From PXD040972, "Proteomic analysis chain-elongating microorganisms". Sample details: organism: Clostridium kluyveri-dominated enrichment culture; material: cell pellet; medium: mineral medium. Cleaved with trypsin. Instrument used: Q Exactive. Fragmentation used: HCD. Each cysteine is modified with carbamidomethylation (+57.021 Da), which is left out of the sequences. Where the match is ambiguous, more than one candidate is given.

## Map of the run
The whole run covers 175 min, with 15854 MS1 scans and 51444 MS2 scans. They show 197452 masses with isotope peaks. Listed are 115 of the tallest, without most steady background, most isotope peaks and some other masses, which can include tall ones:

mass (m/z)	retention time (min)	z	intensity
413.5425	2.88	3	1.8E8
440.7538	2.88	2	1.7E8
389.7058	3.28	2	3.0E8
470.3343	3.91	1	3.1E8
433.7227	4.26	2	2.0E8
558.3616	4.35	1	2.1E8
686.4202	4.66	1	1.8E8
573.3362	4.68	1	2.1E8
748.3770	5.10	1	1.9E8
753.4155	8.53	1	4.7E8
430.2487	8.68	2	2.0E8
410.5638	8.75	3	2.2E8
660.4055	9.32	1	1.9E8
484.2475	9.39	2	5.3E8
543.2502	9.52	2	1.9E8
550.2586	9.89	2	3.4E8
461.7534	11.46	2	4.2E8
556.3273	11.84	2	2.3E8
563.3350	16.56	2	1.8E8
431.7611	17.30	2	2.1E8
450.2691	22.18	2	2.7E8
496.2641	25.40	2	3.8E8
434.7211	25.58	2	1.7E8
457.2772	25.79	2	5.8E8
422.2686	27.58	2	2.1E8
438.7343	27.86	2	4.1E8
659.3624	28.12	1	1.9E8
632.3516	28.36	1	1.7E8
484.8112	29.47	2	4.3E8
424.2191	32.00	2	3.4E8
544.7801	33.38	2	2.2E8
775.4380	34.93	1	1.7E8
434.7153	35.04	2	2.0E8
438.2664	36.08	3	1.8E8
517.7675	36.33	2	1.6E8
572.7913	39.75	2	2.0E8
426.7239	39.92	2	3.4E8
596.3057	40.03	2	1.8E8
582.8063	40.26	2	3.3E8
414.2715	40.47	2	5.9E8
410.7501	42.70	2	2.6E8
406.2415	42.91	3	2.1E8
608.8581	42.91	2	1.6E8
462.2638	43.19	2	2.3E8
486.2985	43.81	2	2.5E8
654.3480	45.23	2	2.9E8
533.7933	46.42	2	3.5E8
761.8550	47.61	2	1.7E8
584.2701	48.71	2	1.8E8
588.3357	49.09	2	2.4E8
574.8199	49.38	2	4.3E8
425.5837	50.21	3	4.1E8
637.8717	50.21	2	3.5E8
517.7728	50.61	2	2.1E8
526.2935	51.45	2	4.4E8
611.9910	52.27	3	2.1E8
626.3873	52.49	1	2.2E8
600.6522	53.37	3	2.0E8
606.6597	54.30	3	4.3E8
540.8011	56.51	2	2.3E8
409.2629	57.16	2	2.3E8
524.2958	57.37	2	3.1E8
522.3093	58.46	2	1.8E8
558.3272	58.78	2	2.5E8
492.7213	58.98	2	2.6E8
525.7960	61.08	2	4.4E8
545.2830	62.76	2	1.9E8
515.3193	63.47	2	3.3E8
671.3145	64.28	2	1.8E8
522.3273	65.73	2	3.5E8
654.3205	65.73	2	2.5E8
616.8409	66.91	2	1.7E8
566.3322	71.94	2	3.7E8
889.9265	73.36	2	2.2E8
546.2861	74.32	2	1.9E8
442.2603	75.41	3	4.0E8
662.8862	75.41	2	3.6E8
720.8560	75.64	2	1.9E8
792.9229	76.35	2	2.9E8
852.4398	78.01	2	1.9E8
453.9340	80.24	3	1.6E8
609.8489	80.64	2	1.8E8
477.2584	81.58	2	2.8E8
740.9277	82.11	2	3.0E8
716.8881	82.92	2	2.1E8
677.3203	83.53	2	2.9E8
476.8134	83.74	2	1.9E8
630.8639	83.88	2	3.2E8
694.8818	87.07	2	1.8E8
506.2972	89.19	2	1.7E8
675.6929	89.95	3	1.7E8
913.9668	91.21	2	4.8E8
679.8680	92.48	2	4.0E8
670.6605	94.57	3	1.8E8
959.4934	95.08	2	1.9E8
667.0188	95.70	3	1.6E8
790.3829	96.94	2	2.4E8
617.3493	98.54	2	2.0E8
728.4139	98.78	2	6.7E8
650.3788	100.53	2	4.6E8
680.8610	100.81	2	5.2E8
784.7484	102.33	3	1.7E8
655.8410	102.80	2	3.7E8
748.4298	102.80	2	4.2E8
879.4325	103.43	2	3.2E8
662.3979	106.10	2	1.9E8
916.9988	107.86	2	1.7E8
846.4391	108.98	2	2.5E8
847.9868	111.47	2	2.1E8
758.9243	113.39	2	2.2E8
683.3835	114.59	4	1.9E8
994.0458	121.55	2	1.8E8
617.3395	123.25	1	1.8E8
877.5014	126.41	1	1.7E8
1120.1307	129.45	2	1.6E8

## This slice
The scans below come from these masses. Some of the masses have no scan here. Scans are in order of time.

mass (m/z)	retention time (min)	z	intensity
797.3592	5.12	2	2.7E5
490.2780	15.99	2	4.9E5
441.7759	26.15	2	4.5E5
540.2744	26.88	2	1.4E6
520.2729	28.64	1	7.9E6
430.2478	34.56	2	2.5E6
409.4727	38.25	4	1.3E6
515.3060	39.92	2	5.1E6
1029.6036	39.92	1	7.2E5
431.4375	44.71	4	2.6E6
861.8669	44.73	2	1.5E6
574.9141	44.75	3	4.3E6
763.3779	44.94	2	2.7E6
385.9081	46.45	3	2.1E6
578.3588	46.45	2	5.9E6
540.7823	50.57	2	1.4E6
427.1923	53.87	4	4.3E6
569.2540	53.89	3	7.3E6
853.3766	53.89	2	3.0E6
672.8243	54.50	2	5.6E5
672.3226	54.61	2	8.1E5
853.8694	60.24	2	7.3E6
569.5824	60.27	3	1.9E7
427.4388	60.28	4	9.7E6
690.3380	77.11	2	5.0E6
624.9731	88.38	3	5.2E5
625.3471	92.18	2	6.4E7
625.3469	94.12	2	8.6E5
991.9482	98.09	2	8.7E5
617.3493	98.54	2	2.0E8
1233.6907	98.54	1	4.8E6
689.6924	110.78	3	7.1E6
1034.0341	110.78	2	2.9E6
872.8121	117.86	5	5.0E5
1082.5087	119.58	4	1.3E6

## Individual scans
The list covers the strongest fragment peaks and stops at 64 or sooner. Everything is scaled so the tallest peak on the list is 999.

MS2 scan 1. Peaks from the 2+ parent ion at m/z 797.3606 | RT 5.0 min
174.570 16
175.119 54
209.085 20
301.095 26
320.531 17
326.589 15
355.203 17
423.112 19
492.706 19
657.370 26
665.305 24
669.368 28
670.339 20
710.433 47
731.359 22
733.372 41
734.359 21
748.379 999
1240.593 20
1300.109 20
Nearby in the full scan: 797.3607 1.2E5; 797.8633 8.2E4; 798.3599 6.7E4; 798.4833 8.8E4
Possible peptides: not identified

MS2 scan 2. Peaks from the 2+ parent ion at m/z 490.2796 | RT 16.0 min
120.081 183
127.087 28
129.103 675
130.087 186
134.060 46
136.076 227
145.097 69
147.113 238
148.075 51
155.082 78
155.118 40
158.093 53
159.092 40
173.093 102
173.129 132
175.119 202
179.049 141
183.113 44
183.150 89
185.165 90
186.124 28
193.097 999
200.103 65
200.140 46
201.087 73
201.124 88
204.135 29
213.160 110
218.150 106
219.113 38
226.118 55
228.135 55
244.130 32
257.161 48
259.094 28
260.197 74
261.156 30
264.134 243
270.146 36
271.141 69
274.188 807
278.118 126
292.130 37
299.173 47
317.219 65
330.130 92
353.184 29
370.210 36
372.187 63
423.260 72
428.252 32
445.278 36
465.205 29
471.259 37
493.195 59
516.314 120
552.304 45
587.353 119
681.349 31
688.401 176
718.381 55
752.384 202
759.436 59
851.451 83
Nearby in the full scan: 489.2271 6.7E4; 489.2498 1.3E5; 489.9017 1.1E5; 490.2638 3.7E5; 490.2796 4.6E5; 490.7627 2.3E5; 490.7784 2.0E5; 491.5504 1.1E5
Possible peptides:
1) KVAEEYLK, fairly high
Fragment assignments: 129.103 y(1)-H2O, 130.087 y(1)-NH3, 136.076 imm Y, 147.113 y(1), 260.197 y(2), 270.146 b(5)-H2O^2, 423.260 y(3), 428.252 b(4), 552.304 y(4), 681.349 y(5), 752.384 y(6), 851.451 y(7)

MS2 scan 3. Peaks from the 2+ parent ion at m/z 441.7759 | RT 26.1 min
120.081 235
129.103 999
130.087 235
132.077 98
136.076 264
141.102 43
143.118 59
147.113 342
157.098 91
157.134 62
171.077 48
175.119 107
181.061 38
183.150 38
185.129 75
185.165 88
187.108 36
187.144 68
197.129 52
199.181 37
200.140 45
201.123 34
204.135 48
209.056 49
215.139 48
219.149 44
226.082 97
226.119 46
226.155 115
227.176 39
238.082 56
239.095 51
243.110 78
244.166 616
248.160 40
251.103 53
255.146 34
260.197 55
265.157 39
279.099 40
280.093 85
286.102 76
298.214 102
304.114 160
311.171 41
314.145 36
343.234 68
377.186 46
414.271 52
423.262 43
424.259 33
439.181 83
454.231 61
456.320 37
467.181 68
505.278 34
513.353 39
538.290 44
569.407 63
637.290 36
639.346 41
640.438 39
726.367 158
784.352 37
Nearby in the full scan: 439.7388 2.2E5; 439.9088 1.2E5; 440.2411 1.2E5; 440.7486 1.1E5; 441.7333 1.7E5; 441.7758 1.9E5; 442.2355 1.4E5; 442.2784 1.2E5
Possible peptides:
1) NQAILVPK, high
Fragment assignments: 129.103 y(1)-H2O, 130.087 y(1)-NH3, 147.113 y(1), 226.082 b(2)-NH3, 226.155 y(2)-H2O, 243.110 b(2), 244.166 y(2), 298.214 internal AIL, 314.145 b(3), 343.234 y(3), 456.320 y(4), 569.407 y(5), 640.438 y(6)

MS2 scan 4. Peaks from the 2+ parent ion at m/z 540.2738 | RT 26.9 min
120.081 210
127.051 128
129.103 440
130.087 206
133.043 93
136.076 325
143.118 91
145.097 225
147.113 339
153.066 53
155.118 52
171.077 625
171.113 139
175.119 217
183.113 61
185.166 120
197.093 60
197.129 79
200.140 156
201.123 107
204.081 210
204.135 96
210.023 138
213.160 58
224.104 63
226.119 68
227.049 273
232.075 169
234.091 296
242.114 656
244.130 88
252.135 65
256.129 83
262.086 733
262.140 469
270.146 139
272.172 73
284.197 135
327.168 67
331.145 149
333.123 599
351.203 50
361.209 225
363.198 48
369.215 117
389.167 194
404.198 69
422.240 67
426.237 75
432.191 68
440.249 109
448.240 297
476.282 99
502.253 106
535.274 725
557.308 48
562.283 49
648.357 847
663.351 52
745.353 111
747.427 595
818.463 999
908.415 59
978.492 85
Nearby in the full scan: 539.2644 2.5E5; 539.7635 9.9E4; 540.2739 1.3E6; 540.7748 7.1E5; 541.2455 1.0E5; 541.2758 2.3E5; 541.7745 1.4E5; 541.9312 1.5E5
Possible peptides:
1) TCAVISSVDK, high
Fragment assignments: 129.103 y(1)-H2O, 130.087 y(1)-NH3, 133.043 imm C(cam), 143.118 internal AV-CO, 147.113 y(1), 171.113 internal AV, 183.113 internal IS-H2O, 185.166 internal VI-CO, 201.123 internal IS, 204.081 internal CA-CO, 213.160 internal VI, 232.075 internal CA, 234.091 a(2), 244.130 y(2)-H2O, 262.086 b(2), 262.140 y(2), 284.197 internal AVI, 331.145 internal CAV, 333.123 b(3), 361.209 y(3), 389.167 internal SSVD, 404.198 a(4), 432.191 b(4), 448.240 y(4), 535.274 y(5), 648.357 y(6), 747.427 y(7), 818.463 y(8), 978.492 y(9)

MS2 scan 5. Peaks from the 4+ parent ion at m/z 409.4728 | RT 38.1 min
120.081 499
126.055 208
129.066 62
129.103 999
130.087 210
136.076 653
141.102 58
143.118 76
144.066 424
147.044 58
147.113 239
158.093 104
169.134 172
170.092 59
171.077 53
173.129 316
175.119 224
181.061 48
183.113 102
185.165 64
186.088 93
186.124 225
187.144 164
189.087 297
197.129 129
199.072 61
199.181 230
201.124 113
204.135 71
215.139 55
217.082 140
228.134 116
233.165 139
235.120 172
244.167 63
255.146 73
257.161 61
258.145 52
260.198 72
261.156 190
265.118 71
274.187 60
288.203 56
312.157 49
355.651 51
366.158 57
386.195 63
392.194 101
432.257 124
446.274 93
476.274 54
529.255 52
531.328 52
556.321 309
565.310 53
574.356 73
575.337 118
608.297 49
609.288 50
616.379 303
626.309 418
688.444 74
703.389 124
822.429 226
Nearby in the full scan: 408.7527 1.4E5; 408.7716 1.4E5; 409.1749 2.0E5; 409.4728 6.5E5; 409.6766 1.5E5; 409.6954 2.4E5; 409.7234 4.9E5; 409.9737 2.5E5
Possible peptides:
1) DTILNAGKPVPHMNK, high
Fragment assignments: 129.103 y(1)-H2O, 130.087 y(1)-NH3, 147.113 y(1), 189.087 a(2), 199.072 b(2)-H2O, 217.082 b(2), 257.161 internal AGK, 261.156 y(2), 312.157 b(3)-H2O, 366.158 internal PHM, 392.194 y(3), 529.255 y(4), 609.288 y(5)-NH3, 626.309 y(5), 822.429 y(7)

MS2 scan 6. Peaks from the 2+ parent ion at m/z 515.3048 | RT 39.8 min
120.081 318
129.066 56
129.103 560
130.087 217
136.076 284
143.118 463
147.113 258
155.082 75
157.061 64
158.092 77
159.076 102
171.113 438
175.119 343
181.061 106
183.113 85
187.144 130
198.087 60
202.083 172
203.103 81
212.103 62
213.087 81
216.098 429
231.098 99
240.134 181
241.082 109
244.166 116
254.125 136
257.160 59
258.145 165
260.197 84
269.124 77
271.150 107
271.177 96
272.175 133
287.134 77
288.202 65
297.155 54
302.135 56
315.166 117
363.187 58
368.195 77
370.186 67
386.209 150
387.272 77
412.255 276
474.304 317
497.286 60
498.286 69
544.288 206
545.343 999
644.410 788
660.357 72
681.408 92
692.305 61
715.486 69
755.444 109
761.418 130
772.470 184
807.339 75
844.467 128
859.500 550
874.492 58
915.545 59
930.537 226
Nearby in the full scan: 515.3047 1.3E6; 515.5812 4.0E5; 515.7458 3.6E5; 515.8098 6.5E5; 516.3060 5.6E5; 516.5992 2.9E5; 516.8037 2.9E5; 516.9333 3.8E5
Possible peptides:
1) VASQVASVLR, high
Fragment assignments: 143.118 a(2), 158.092 y(1)-NH3, 159.076 internal AS, 171.113 b(2), 175.119 y(1), 198.087 internal SQ-H2O, 216.098 internal SQ, 240.134 b(3)-H2O, 258.145 b(3), 269.124 internal ASQ-H2O, 271.177 y(2)-NH3, 287.134 internal ASQ, 288.202 y(2), 297.155 internal SQV-H2O, 315.166 internal SQV, 368.195 b(4)-H2O, 387.272 y(3), 474.304 y(4), 545.343 y(5), 644.410 y(6), 755.444 y(7)-NH3, 772.470 y(7), 859.500 y(8), 930.537 y(9)

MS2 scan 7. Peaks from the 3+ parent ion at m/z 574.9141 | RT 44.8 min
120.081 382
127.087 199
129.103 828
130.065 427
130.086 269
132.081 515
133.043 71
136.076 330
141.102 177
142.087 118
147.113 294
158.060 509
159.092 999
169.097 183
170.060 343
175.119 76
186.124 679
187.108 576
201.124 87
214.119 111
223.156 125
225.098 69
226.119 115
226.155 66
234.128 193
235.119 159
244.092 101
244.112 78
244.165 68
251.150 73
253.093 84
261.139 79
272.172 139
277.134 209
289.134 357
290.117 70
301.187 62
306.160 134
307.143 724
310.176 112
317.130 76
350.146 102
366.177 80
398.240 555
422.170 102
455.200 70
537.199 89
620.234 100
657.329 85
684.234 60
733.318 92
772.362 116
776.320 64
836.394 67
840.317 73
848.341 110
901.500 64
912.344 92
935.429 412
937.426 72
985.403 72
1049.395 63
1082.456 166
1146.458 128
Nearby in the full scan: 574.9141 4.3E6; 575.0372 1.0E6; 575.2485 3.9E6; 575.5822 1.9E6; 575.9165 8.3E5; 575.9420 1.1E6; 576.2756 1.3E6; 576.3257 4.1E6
Possible peptides:
1) WFDKPHN[Deamidated]LM[Oxidation]DDCK, high
Fragment assignments: 120.081 imm F, 129.103 y(1)-H2O, 130.086 y(1)-NH3, 133.043 imm C(cam), 147.113 y(1), 159.092 imm W, 289.134 y(2)-H2O, 290.117 y(2)-NH3, 306.160 a(2), 307.143 y(2), 350.146 internal PHN[Deamidated], 366.177 internal HN[Deamidated]L, 422.170 y(3), 455.200 b(7)-NH3^2, 537.199 y(4), 620.234 y(5)-CH4SO, 684.234 y(5), 733.318 y(6)-CH4SO, 848.341 y(7)-CH4SO, 912.344 y(7), 985.403 y(8)-CH4SO, 1049.395 y(8), 1082.456 y(9)-CH4SO, 1146.458 y(9)

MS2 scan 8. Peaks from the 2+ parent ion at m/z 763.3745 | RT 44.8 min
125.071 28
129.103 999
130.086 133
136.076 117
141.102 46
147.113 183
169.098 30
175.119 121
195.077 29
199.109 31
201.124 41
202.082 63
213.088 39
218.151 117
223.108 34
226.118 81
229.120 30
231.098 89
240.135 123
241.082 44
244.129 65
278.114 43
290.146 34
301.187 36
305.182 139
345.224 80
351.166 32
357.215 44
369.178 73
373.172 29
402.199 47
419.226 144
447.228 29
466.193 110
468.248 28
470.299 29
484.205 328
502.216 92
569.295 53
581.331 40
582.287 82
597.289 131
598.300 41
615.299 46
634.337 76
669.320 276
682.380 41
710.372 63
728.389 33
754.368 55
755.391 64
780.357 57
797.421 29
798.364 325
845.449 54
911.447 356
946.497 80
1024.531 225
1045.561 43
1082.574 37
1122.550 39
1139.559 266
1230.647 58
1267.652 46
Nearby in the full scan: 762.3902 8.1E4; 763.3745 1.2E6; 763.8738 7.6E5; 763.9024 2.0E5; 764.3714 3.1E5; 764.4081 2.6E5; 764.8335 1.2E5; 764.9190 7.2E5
Possible peptides:
1) EEKDLLESYNSAK, high
Fragment assignments: 129.103 y(1)-H2O, 130.086 y(1)-NH3, 136.076 imm Y, 147.113 y(1), 201.124 y(2)-NH3, 202.082 internal NS, 218.151 y(2), 229.120 internal DL, 231.098 a(2), 241.082 b(2)-H2O, 244.129 internal KD, 278.114 internal YN, 305.182 y(3), 357.215 internal KDL, 369.178 b(3)-H2O, 373.172 internal EKD, 402.199 y(4)-NH3, 419.226 y(4), 470.299 internal KDLL, 484.205 b(4)-H2O, 502.216 b(4), 582.287 y(5), 597.289 b(5)-H2O, 615.299 b(5), 669.320 y(6), 710.372 b(6)-H2O, 728.389 b(6), 754.368 precursor-H2O^2, 780.357 y(7)-H2O, 798.364 y(7), 911.447 y(8), 1024.531 y(9), 1139.559 y(10), 1267.652 y(11)

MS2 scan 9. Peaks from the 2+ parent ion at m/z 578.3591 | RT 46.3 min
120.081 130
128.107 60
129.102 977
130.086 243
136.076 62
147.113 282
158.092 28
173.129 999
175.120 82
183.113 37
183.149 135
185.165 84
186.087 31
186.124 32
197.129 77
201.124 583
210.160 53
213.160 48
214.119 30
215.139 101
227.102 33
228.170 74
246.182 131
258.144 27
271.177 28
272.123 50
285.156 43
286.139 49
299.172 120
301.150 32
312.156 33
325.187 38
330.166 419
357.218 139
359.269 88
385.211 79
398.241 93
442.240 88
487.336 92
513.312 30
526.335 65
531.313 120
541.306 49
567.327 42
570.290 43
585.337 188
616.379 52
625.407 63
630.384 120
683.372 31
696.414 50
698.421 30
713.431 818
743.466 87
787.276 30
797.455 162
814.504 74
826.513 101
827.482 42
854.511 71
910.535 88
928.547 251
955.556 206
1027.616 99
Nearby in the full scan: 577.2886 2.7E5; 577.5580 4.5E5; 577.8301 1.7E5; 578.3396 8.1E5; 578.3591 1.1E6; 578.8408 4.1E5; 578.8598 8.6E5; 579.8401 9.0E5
Possible peptides:
1) KVNALVGDIVK, high
Fragment assignments: 129.102 y(1)-H2O, 130.086 y(1)-NH3, 147.113 y(1), 210.160 b(2)-H2O, 228.170 b(2), 246.182 y(2), 272.123 internal VGD, 285.156 internal VNA, 286.139 internal GDI, 299.172 internal NAL, 325.187 b(3)-NH3, 359.269 y(3), 385.211 internal LVGD, 398.241 internal VNAL, 526.335 b(5), 531.313 y(5), 625.407 b(6), 630.384 y(6), 743.466 y(7), 797.455 b(8), 814.504 y(8), 910.535 b(9), 928.547 y(9), 1027.616 y(10)

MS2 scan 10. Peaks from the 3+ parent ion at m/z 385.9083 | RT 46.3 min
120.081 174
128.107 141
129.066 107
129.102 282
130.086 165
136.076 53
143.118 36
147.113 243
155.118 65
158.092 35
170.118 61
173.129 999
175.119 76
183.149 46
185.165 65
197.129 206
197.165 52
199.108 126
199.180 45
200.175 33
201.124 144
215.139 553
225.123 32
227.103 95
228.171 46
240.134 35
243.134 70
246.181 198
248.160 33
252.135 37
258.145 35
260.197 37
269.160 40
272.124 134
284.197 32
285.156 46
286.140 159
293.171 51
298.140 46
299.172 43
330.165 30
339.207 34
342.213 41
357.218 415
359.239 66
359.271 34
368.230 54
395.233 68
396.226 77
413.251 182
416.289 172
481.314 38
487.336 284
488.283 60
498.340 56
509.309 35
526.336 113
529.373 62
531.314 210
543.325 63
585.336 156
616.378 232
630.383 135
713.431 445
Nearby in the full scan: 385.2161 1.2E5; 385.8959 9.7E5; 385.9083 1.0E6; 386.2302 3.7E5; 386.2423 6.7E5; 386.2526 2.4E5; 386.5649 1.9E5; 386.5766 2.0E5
Same neutral mass as scan 9, at another charge and at about the same time. Recurring here: scan 9's b(2), b(5), y(1), y(2), y(5) and y(6).
Possible peptides:
1) KVNALVGDIVK, high
Fragment assignments: 129.102 y(1)-H2O, 130.086 y(1)-NH3, 147.113 y(1), 200.175 a(2), 228.171 b(2), 246.181 y(2), 342.213 b(3), 396.226 b(4)-NH3, 413.251 b(4), 498.340 a(5), 509.309 b(5)-NH3, 526.336 b(5), 531.314 y(5), 630.383 y(6)

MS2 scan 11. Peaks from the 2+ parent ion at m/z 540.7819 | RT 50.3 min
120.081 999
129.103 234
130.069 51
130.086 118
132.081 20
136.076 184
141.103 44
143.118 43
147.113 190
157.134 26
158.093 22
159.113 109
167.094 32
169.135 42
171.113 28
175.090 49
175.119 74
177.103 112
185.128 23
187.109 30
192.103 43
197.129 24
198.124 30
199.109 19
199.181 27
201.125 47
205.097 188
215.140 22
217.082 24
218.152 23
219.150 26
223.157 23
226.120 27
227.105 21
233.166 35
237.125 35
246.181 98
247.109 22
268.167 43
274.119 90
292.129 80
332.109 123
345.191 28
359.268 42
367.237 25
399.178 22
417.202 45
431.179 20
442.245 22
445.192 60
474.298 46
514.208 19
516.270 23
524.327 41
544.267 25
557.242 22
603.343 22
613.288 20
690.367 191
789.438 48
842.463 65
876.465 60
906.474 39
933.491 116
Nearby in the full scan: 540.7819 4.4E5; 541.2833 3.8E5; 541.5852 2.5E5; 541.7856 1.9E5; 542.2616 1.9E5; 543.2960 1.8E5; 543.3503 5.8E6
Possible peptides:
1) FGSVSEDIVK, high
Fragment assignments: 120.081 imm F, 129.103 y(1)-H2O, 130.086 y(1)-NH3, 147.113 y(1), 159.113 internal SV-CO, 177.103 a(2), 187.109 internal SV, 205.097 b(2), 217.082 internal SE, 246.181 y(2), 274.119 b(3)-H2O, 292.129 b(3), 332.109 internal SED, 359.268 y(3), 431.179 internal VSED, 445.192 internal SEDI, 474.298 y(4), 603.343 y(5), 690.367 y(6), 789.438 y(7), 876.465 y(8), 933.491 y(9)

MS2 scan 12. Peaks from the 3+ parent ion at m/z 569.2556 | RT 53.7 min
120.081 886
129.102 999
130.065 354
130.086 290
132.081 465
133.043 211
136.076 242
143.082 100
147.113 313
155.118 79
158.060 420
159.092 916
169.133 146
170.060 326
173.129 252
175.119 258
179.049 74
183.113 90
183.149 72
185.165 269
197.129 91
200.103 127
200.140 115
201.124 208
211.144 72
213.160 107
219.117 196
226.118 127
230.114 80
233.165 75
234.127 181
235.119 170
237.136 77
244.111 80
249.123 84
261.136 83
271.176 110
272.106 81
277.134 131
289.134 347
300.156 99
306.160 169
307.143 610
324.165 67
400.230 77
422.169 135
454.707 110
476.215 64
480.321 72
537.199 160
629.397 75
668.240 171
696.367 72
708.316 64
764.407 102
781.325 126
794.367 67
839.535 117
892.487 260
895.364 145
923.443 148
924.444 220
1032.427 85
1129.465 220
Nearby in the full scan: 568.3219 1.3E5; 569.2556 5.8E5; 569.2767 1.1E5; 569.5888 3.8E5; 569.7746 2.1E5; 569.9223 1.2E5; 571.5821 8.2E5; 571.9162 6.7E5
Against scan 7, this peptide measures about 16.98 Da lighter. Shared peaks include that scan's y(1), y(2), y(3) and y(4). Shifted by that mass: that scan's y(7) to 895.364, y(8) to 1032.427, y(9) to 1129.465.
Possible peptides:
1) WFDKPHNLMDDCK, high
Fragment assignments: 120.081 imm F, 129.102 y(1)-H2O, 130.086 y(1)-NH3, 133.043 imm C(cam), 147.113 y(1), 159.092 imm W, 289.134 y(2)-H2O, 306.160 a(2), 307.143 y(2), 422.169 y(3), 454.707 b(7)-NH3^2, 537.199 y(4), 668.240 y(5), 708.316 internal PHNLMD, 781.325 y(6), 794.367 b(6)-NH3, 895.364 y(7), 1032.427 y(8), 1129.465 y(9)

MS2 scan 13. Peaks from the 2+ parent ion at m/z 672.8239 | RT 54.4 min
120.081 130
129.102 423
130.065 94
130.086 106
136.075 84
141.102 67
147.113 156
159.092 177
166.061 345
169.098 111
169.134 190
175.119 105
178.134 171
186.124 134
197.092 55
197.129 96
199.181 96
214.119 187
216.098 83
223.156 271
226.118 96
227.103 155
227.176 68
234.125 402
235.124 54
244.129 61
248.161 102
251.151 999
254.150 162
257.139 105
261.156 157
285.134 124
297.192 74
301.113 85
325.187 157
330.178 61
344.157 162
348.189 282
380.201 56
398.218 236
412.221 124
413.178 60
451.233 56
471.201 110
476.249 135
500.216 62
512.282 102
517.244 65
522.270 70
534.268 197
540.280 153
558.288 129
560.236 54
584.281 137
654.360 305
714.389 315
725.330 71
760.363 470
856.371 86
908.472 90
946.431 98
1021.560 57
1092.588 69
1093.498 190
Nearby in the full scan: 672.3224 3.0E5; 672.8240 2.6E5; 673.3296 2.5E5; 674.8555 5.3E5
Possible peptides:
1) LHFADPEWSNK via the M+1 peak, high
Fragment assignments: 120.081 imm F, 129.102 y(1)-H2O, 130.086 y(1)-NH3, 147.113 y(1), 159.092 imm W, 223.156 a(2), 244.129 y(2)-NH3, 251.151 b(2), 261.156 y(2), 330.178 y(3)-H2O, 348.189 y(3), 398.218 b(3), 471.201 internal HFAD, 500.216 internal PEWS, 517.244 y(4)-NH3, 534.268 y(4), 584.281 b(5), 760.363 y(6), 946.431 y(8), 1093.498 y(9)

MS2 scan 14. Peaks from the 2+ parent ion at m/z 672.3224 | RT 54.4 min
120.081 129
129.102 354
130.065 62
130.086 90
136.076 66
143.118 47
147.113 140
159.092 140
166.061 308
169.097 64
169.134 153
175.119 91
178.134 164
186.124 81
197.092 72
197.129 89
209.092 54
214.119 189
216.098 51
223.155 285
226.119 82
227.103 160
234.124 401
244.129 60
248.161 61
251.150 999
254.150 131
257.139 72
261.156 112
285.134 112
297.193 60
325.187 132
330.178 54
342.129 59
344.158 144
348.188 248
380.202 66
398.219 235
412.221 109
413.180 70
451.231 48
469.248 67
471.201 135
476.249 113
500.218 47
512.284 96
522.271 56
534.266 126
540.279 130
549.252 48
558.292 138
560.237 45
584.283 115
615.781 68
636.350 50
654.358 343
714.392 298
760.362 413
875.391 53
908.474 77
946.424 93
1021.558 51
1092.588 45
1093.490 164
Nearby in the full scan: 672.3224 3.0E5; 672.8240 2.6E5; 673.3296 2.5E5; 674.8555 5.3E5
Possible peptides:
1) LHFADPEWSNK, high
Fragment assignments: 120.081 imm F, 129.102 y(1)-H2O, 130.086 y(1)-NH3, 147.113 y(1), 159.092 imm W, 209.092 internal PE-H2O, 223.155 a(2), 227.103 internal PE, 244.129 y(2)-NH3, 251.150 b(2), 257.139 internal HF-CO, 261.156 y(2), 285.134 internal HF, 330.178 y(3)-H2O, 342.129 internal DPE, 348.188 y(3), 398.219 b(3), 413.180 internal PEW, 471.201 internal HFAD, 534.266 y(4), 584.283 b(5), 615.781 y(10)^2, 760.362 y(6), 875.391 y(7), 946.424 y(8), 1093.490 y(9)

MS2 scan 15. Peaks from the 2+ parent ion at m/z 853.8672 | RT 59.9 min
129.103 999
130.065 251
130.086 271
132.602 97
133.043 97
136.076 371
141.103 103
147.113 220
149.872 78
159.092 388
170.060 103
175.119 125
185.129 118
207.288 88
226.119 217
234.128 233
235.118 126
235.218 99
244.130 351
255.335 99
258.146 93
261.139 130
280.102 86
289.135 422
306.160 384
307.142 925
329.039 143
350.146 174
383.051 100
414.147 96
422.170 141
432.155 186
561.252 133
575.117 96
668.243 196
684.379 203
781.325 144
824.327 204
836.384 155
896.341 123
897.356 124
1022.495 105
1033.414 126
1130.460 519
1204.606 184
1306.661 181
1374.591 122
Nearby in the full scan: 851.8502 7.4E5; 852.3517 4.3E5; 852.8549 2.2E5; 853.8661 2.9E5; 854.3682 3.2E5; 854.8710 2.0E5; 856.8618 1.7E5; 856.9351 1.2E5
Relative to scan 12, this peptide measures about 0.97 Da heavier. Shared peaks include scan 12's y(1), y(2), y(3), y(5) and y(6). Moved by the same mass: that scan's y(7) to 896.341, y(8) to 1033.414, y(9) to 1130.460.
Possible peptides:
1) WFDKPHN[Deamidated]LMDDCK, high
Fragment assignments: 129.103 y(1)-H2O, 130.086 y(1)-NH3, 133.043 imm C(cam), 147.113 y(1), 159.092 imm W, 289.135 y(2)-H2O, 306.160 a(2), 307.142 y(2), 350.146 internal PHN[Deamidated], 422.170 y(3), 668.243 y(5), 781.325 y(6), 896.341 y(7), 1033.414 y(8), 1130.460 y(9)

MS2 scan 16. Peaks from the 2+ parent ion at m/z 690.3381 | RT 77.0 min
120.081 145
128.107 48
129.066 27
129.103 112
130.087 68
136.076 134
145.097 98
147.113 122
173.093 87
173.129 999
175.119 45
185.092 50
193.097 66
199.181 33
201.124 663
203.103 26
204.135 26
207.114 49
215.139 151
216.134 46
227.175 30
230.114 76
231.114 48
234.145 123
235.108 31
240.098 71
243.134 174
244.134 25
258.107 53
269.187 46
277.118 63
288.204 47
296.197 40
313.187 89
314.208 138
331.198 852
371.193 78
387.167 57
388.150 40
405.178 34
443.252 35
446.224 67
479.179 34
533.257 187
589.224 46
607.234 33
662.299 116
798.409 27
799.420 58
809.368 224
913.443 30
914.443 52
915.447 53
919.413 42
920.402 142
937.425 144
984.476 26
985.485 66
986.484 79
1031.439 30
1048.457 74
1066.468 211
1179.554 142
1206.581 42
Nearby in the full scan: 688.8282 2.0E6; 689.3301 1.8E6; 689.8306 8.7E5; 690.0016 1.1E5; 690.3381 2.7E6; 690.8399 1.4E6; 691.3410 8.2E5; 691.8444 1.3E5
Possible peptides:
1) SLLEQFESDPSK, high
Fragment assignments: 120.081 imm F, 129.103 y(1)-H2O, 130.087 y(1)-NH3, 147.113 y(1), 173.129 a(2), 185.092 internal PS, 199.181 internal LL-CO, 201.124 b(2), 215.139 internal LE-CO, 216.134 y(2)-H2O, 227.175 internal LL, 230.114 internal EQ-CO, 234.145 y(2), 240.098 internal EQ-H2O, 243.134 internal LE, 258.107 internal EQ, 277.118 internal FE, 296.197 b(3)-H2O, 313.187 y(3)-H2O, 314.208 b(3), 331.198 y(3), 371.193 internal LEQ, 387.167 internal EQF-H2O, 405.178 internal EQF, 443.252 b(4), 446.224 y(4), 479.179 internal FESD, 533.257 y(5), 662.299 y(6), 809.368 y(7), 919.413 y(8)-H2O, 920.402 y(8)-NH3, 937.425 y(8), 1048.457 y(9)-H2O, 1066.468 y(9), 1179.554 y(10)

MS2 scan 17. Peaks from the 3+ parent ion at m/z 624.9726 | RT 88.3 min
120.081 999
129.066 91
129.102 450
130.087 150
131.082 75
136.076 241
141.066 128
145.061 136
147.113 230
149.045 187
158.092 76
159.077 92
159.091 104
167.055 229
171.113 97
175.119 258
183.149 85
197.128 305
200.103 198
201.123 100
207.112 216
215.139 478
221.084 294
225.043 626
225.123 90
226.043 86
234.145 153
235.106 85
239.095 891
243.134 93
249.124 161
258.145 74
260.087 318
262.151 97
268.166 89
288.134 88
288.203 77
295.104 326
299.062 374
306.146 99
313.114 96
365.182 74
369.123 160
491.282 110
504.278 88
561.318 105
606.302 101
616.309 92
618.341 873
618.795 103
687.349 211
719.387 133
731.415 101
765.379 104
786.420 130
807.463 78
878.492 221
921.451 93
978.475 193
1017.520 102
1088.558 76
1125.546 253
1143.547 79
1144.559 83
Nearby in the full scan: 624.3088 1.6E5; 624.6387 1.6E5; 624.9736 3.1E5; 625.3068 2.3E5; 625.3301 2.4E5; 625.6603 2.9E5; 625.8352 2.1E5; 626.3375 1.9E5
Possible peptides:
1) ELASFAQFGSDLDKESK via the M+1 peak, high
Fragment assignments: 120.081 imm F, 129.102 y(1)-H2O, 130.087 y(1)-NH3, 147.113 y(1), 215.139 a(2), 225.123 b(2)-H2O, 234.145 y(2), 243.134 b(2), 260.087 internal GSD, 288.134 internal ASF-H2O, 306.146 internal ASF, 491.282 y(4), 618.795 y(11)-NH3^2, 719.387 y(6), 921.451 y(8), 978.475 y(9), 1125.546 y(10)

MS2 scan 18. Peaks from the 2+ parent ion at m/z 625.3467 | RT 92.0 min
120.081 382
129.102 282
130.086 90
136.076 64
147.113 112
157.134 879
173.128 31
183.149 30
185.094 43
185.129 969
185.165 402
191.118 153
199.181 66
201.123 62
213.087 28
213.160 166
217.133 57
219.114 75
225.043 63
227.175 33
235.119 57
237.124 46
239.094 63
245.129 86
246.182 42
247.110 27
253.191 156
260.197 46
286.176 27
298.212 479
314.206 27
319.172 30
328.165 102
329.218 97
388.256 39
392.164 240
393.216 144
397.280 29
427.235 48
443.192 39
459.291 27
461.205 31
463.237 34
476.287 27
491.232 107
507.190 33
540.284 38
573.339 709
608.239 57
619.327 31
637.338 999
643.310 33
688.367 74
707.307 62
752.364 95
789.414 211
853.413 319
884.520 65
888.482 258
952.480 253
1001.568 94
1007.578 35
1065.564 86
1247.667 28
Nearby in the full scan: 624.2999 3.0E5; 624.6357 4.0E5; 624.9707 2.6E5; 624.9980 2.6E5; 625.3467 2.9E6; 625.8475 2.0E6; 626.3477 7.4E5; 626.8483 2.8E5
Possible peptides:
1) ALIVTDPFM[Oxidation]VK, high
Fragment assignments: 120.081 imm F, 129.102 y(1)-H2O, 130.086 y(1)-NH3, 147.113 y(1), 157.134 a(2), 173.128 internal VT-CO, 185.094 internal DP-CO, 185.129 b(2), 185.165 internal IV-CO, 199.181 internal LI-CO, 201.123 internal VT, 213.087 internal DP, 213.160 internal IV, 217.133 internal PF-CO, 227.175 internal LI, 245.129 internal PF, 246.182 y(2), 247.110 internal M[Oxidation]V, 298.212 b(3), 314.206 internal IVT, 319.172 y(5)^2, 329.218 y(3)-CH4SO, 392.164 internal PFM[Oxidation], 393.216 y(3), 397.280 b(4), 461.205 internal TDPF, 476.287 y(4)-CH4SO, 491.232 internal PFM[Oxidation]V, 507.190 internal DPFM[Oxidation], 540.284 y(4), 573.339 y(5)-CH4SO, 637.338 y(5), 688.367 y(6)-CH4SO, 752.364 y(6), 789.414 y(7)-CH4SO, 853.413 y(7), 888.482 y(8)-CH4SO, 952.480 y(8), 1001.568 y(9)-CH4SO, 1065.564 y(9)

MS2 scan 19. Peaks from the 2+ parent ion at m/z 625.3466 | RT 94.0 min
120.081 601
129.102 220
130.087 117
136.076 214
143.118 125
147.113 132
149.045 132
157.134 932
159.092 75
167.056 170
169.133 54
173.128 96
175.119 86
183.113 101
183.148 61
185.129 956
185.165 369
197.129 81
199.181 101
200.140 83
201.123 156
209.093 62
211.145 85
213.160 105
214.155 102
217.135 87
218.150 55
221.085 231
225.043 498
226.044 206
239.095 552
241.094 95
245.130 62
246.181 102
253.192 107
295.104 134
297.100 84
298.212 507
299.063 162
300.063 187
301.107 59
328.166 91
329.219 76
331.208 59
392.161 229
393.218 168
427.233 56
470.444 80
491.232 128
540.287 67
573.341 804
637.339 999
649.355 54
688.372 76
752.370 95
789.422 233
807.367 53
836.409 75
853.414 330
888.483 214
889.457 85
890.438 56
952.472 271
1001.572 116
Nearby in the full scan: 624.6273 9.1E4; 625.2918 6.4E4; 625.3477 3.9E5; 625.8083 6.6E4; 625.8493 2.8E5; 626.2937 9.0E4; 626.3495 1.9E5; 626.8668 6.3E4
Same precursor as scan 18, but 2 min later. The peaks in common include that scan's b(3), y(1), y(2), y(3), y(4), y(5), y(6) and y(7).
Possible peptides:
1) ALIVTDPFM[Oxidation]VK, high
Fragment assignments: 120.081 imm F, 129.102 y(1)-H2O, 130.087 y(1)-NH3, 147.113 y(1), 157.134 a(2), 173.128 internal VT-CO, 183.113 internal VT-H2O, 185.129 b(2), 185.165 internal IV-CO, 201.123 internal VT, 213.160 internal IV, 217.135 internal PF-CO, 245.130 internal PF, 246.181 y(2), 298.212 b(3), 329.219 y(3)-CH4SO, 393.218 y(3), 491.232 internal PFM[Oxidation]V, 540.287 y(4), 573.341 y(5)-CH4SO, 637.339 y(5), 688.372 y(6)-CH4SO, 752.370 y(6), 853.414 y(7), 888.483 y(8)-CH4SO, 1001.572 y(9)-CH4SO

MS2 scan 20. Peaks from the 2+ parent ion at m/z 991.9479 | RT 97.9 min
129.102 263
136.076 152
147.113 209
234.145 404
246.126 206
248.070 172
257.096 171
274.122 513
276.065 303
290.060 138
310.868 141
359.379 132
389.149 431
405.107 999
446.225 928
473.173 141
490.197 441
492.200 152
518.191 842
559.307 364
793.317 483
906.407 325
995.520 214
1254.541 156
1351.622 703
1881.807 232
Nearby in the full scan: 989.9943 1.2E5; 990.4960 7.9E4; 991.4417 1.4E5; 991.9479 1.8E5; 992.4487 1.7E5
Possible peptides:
1) ICDEIPFSCSVDIPDSK via the M+1 peak, high
Fragment assignments: 129.102 y(1)-H2O, 147.113 y(1), 234.145 y(2), 246.126 a(2), 248.070 internal SC, 274.122 b(2), 276.065 internal CD, 389.149 b(3), 405.107 internal CDE, 446.225 y(4), 490.197 a(4), 518.191 b(4), 559.307 y(5), 1351.622 y(12)

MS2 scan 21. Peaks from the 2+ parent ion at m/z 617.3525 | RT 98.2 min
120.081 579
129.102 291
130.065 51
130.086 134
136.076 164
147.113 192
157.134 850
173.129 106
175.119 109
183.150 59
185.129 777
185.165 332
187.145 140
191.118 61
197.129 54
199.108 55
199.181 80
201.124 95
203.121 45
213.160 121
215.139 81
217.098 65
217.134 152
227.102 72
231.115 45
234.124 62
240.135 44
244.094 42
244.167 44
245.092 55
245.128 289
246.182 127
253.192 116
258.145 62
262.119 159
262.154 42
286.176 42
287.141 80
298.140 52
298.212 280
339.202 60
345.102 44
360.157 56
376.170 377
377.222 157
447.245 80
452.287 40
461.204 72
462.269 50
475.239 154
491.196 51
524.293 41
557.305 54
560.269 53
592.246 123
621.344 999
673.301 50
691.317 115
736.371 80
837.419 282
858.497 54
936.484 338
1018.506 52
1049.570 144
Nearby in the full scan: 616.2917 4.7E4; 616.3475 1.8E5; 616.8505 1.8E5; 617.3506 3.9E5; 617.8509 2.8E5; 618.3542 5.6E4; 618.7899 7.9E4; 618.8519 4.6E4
Against scan 19, this peptide measures about 15.99 Da lighter. Recurring here: that scan's b(2), b(3), y(1) and y(2). Moved by the same mass: that scan's y(3) to 377.222, y(4) to 524.293, y(5) to 621.344, y(6) to 736.371, y(7) to 837.419.
Possible peptides:
1) ALIVTDPFMVK, high
Fragment assignments: 120.081 imm F, 129.102 y(1)-H2O, 130.086 y(1)-NH3, 147.113 y(1), 157.134 a(2), 173.129 internal VT-CO, 185.129 b(2), 185.165 internal IV-CO, 201.124 internal VT, 203.121 internal MV-CO, 213.160 internal IV, 217.134 internal PF-CO, 231.115 internal MV, 245.128 internal PF, 246.182 y(2), 298.212 b(3), 360.157 internal DPF, 376.170 internal PFM, 377.222 y(3), 461.204 internal TDPF, 475.239 internal PFMV, 491.196 internal DPFM, 524.293 y(4), 621.344 y(5), 736.371 y(6), 837.419 y(7), 936.484 y(8), 1049.570 y(9)

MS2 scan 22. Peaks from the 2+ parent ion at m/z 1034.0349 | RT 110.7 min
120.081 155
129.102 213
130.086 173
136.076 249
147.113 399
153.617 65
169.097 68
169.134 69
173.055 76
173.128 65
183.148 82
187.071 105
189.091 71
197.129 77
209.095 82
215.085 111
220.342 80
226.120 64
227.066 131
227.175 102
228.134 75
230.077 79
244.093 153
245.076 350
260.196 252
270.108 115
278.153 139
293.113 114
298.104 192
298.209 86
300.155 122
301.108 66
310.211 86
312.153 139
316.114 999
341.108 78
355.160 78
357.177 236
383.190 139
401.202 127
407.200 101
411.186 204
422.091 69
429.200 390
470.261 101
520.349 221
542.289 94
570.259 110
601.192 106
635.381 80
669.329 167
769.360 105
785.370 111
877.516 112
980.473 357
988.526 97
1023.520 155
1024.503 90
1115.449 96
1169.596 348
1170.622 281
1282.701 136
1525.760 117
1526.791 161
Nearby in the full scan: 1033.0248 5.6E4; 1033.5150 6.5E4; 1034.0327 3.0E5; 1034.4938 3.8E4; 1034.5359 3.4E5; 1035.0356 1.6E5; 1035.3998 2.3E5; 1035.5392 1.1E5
Possible peptides:
1) EDALLNEIYENKDFLIK, high
Fragment assignments: 120.081 imm F, 129.102 y(1)-H2O, 130.086 y(1)-NH3, 136.076 imm Y, 147.113 y(1), 187.071 internal DA, 227.066 b(2)-H2O, 227.175 internal LL, 228.134 internal LN, 244.093 internal NE, 245.076 b(2), 260.196 y(2), 293.113 internal YE, 298.104 b(3)-H2O, 300.155 internal DAL, 316.114 b(3), 357.177 internal LNE, 401.202 a(4), 411.186 b(4)-H2O, 429.200 b(4), 470.261 internal LLNE, 520.349 y(4), 542.289 b(5), 635.381 y(5), 785.370 b(7), 877.516 y(7), 1282.701 y(10)

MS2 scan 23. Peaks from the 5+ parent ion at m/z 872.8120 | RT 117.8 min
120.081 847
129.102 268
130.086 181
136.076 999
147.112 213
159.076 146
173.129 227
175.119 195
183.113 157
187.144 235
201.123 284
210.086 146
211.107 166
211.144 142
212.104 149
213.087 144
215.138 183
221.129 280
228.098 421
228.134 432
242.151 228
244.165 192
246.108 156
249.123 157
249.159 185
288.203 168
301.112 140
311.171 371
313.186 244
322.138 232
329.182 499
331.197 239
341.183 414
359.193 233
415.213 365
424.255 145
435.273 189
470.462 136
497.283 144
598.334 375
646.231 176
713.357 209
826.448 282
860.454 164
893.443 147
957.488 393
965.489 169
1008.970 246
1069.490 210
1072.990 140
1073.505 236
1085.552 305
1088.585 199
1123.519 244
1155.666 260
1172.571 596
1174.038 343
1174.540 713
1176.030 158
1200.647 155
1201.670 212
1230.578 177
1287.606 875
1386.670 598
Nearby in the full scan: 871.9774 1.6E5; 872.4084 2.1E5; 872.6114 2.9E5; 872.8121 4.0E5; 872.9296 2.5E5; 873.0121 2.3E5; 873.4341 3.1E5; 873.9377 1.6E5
Possible peptides:
1) INTLNGSEEQVQTFTGYITTEDDFAAGLKEDSAHM[Oxidation]IHMK via the M+2 peak, low
2) INTLN[Deamidated]GSEEQVQTFTGYITTEDDFAAGLKEDSAHM[Oxidation]IHMK via the M+1 peak, very low
Either deamidation, or the instrument picked a heavier isotope.
Fragment assignments (best match): 120.081 imm F, 129.102 y(1)-H2O, 130.086 y(1)-NH3, 136.076 imm Y, 147.112 y(1), 211.107 b(2)-NH3, 228.134 b(2), 242.151 internal AGL, 311.171 b(3)-H2O, 313.186 internal AAGL, 322.138 internal TGY, 329.182 b(3), 415.213 y(3), 424.255 b(4)-H2O, 1069.490 b(10)-NH3

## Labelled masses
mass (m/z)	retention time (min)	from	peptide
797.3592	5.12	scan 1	unknown
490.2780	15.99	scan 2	KVAEEYLK
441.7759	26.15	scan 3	NQAILVPK
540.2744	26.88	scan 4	TCAVISSVDK
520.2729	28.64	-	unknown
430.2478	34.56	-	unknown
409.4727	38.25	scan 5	DTILNAGKPVPHMNK
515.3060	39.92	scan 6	VASQVASVLR
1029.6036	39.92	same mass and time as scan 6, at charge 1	VASQVASVLR
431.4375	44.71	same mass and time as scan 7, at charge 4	WFDKPHN[Deamidated]LM[Oxidation]DDCK
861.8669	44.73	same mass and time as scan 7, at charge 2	WFDKPHN[Deamidated]LM[Oxidation]DDCK
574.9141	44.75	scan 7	WFDKPHN[Deamidated]LM[Oxidation]DDCK
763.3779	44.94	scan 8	EEKDLLESYNSAK
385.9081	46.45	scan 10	KVNALVGDIVK
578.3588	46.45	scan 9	KVNALVGDIVK
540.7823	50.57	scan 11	FGSVSEDIVK
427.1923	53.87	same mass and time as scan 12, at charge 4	WFDKPHNLMDDCK
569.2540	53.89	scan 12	WFDKPHNLMDDCK
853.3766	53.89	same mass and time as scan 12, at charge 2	WFDKPHNLMDDCK
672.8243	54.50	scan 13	LHFADPEWSNK via the M+1 peak
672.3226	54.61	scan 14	LHFADPEWSNK
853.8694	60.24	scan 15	WFDKPHN[Deamidated]LMDDCK
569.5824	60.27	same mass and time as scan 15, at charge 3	WFDKPHN[Deamidated]LMDDCK
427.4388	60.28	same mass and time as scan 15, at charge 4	WFDKPHN[Deamidated]LMDDCK
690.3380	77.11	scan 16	SLLEQFESDPSK
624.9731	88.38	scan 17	ELASFAQFGSDLDKESK via the M+1 peak
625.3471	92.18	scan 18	ALIVTDPFM[Oxidation]VK
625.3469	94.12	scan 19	ALIVTDPFM[Oxidation]VK
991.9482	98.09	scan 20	ICDEIPFSCSVDIPDSK via the M+1 peak
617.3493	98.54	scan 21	ALIVTDPFMVK
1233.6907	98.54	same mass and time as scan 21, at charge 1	ALIVTDPFMVK
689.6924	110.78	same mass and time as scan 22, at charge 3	EDALLNEIYENKDFLIK
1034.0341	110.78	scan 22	EDALLNEIYENKDFLIK
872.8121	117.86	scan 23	INTLNGSEEQVQTFTGYITTEDDFAAGLKEDSAHM[Oxidation]IHMK via the M+2 peak (only a guess)
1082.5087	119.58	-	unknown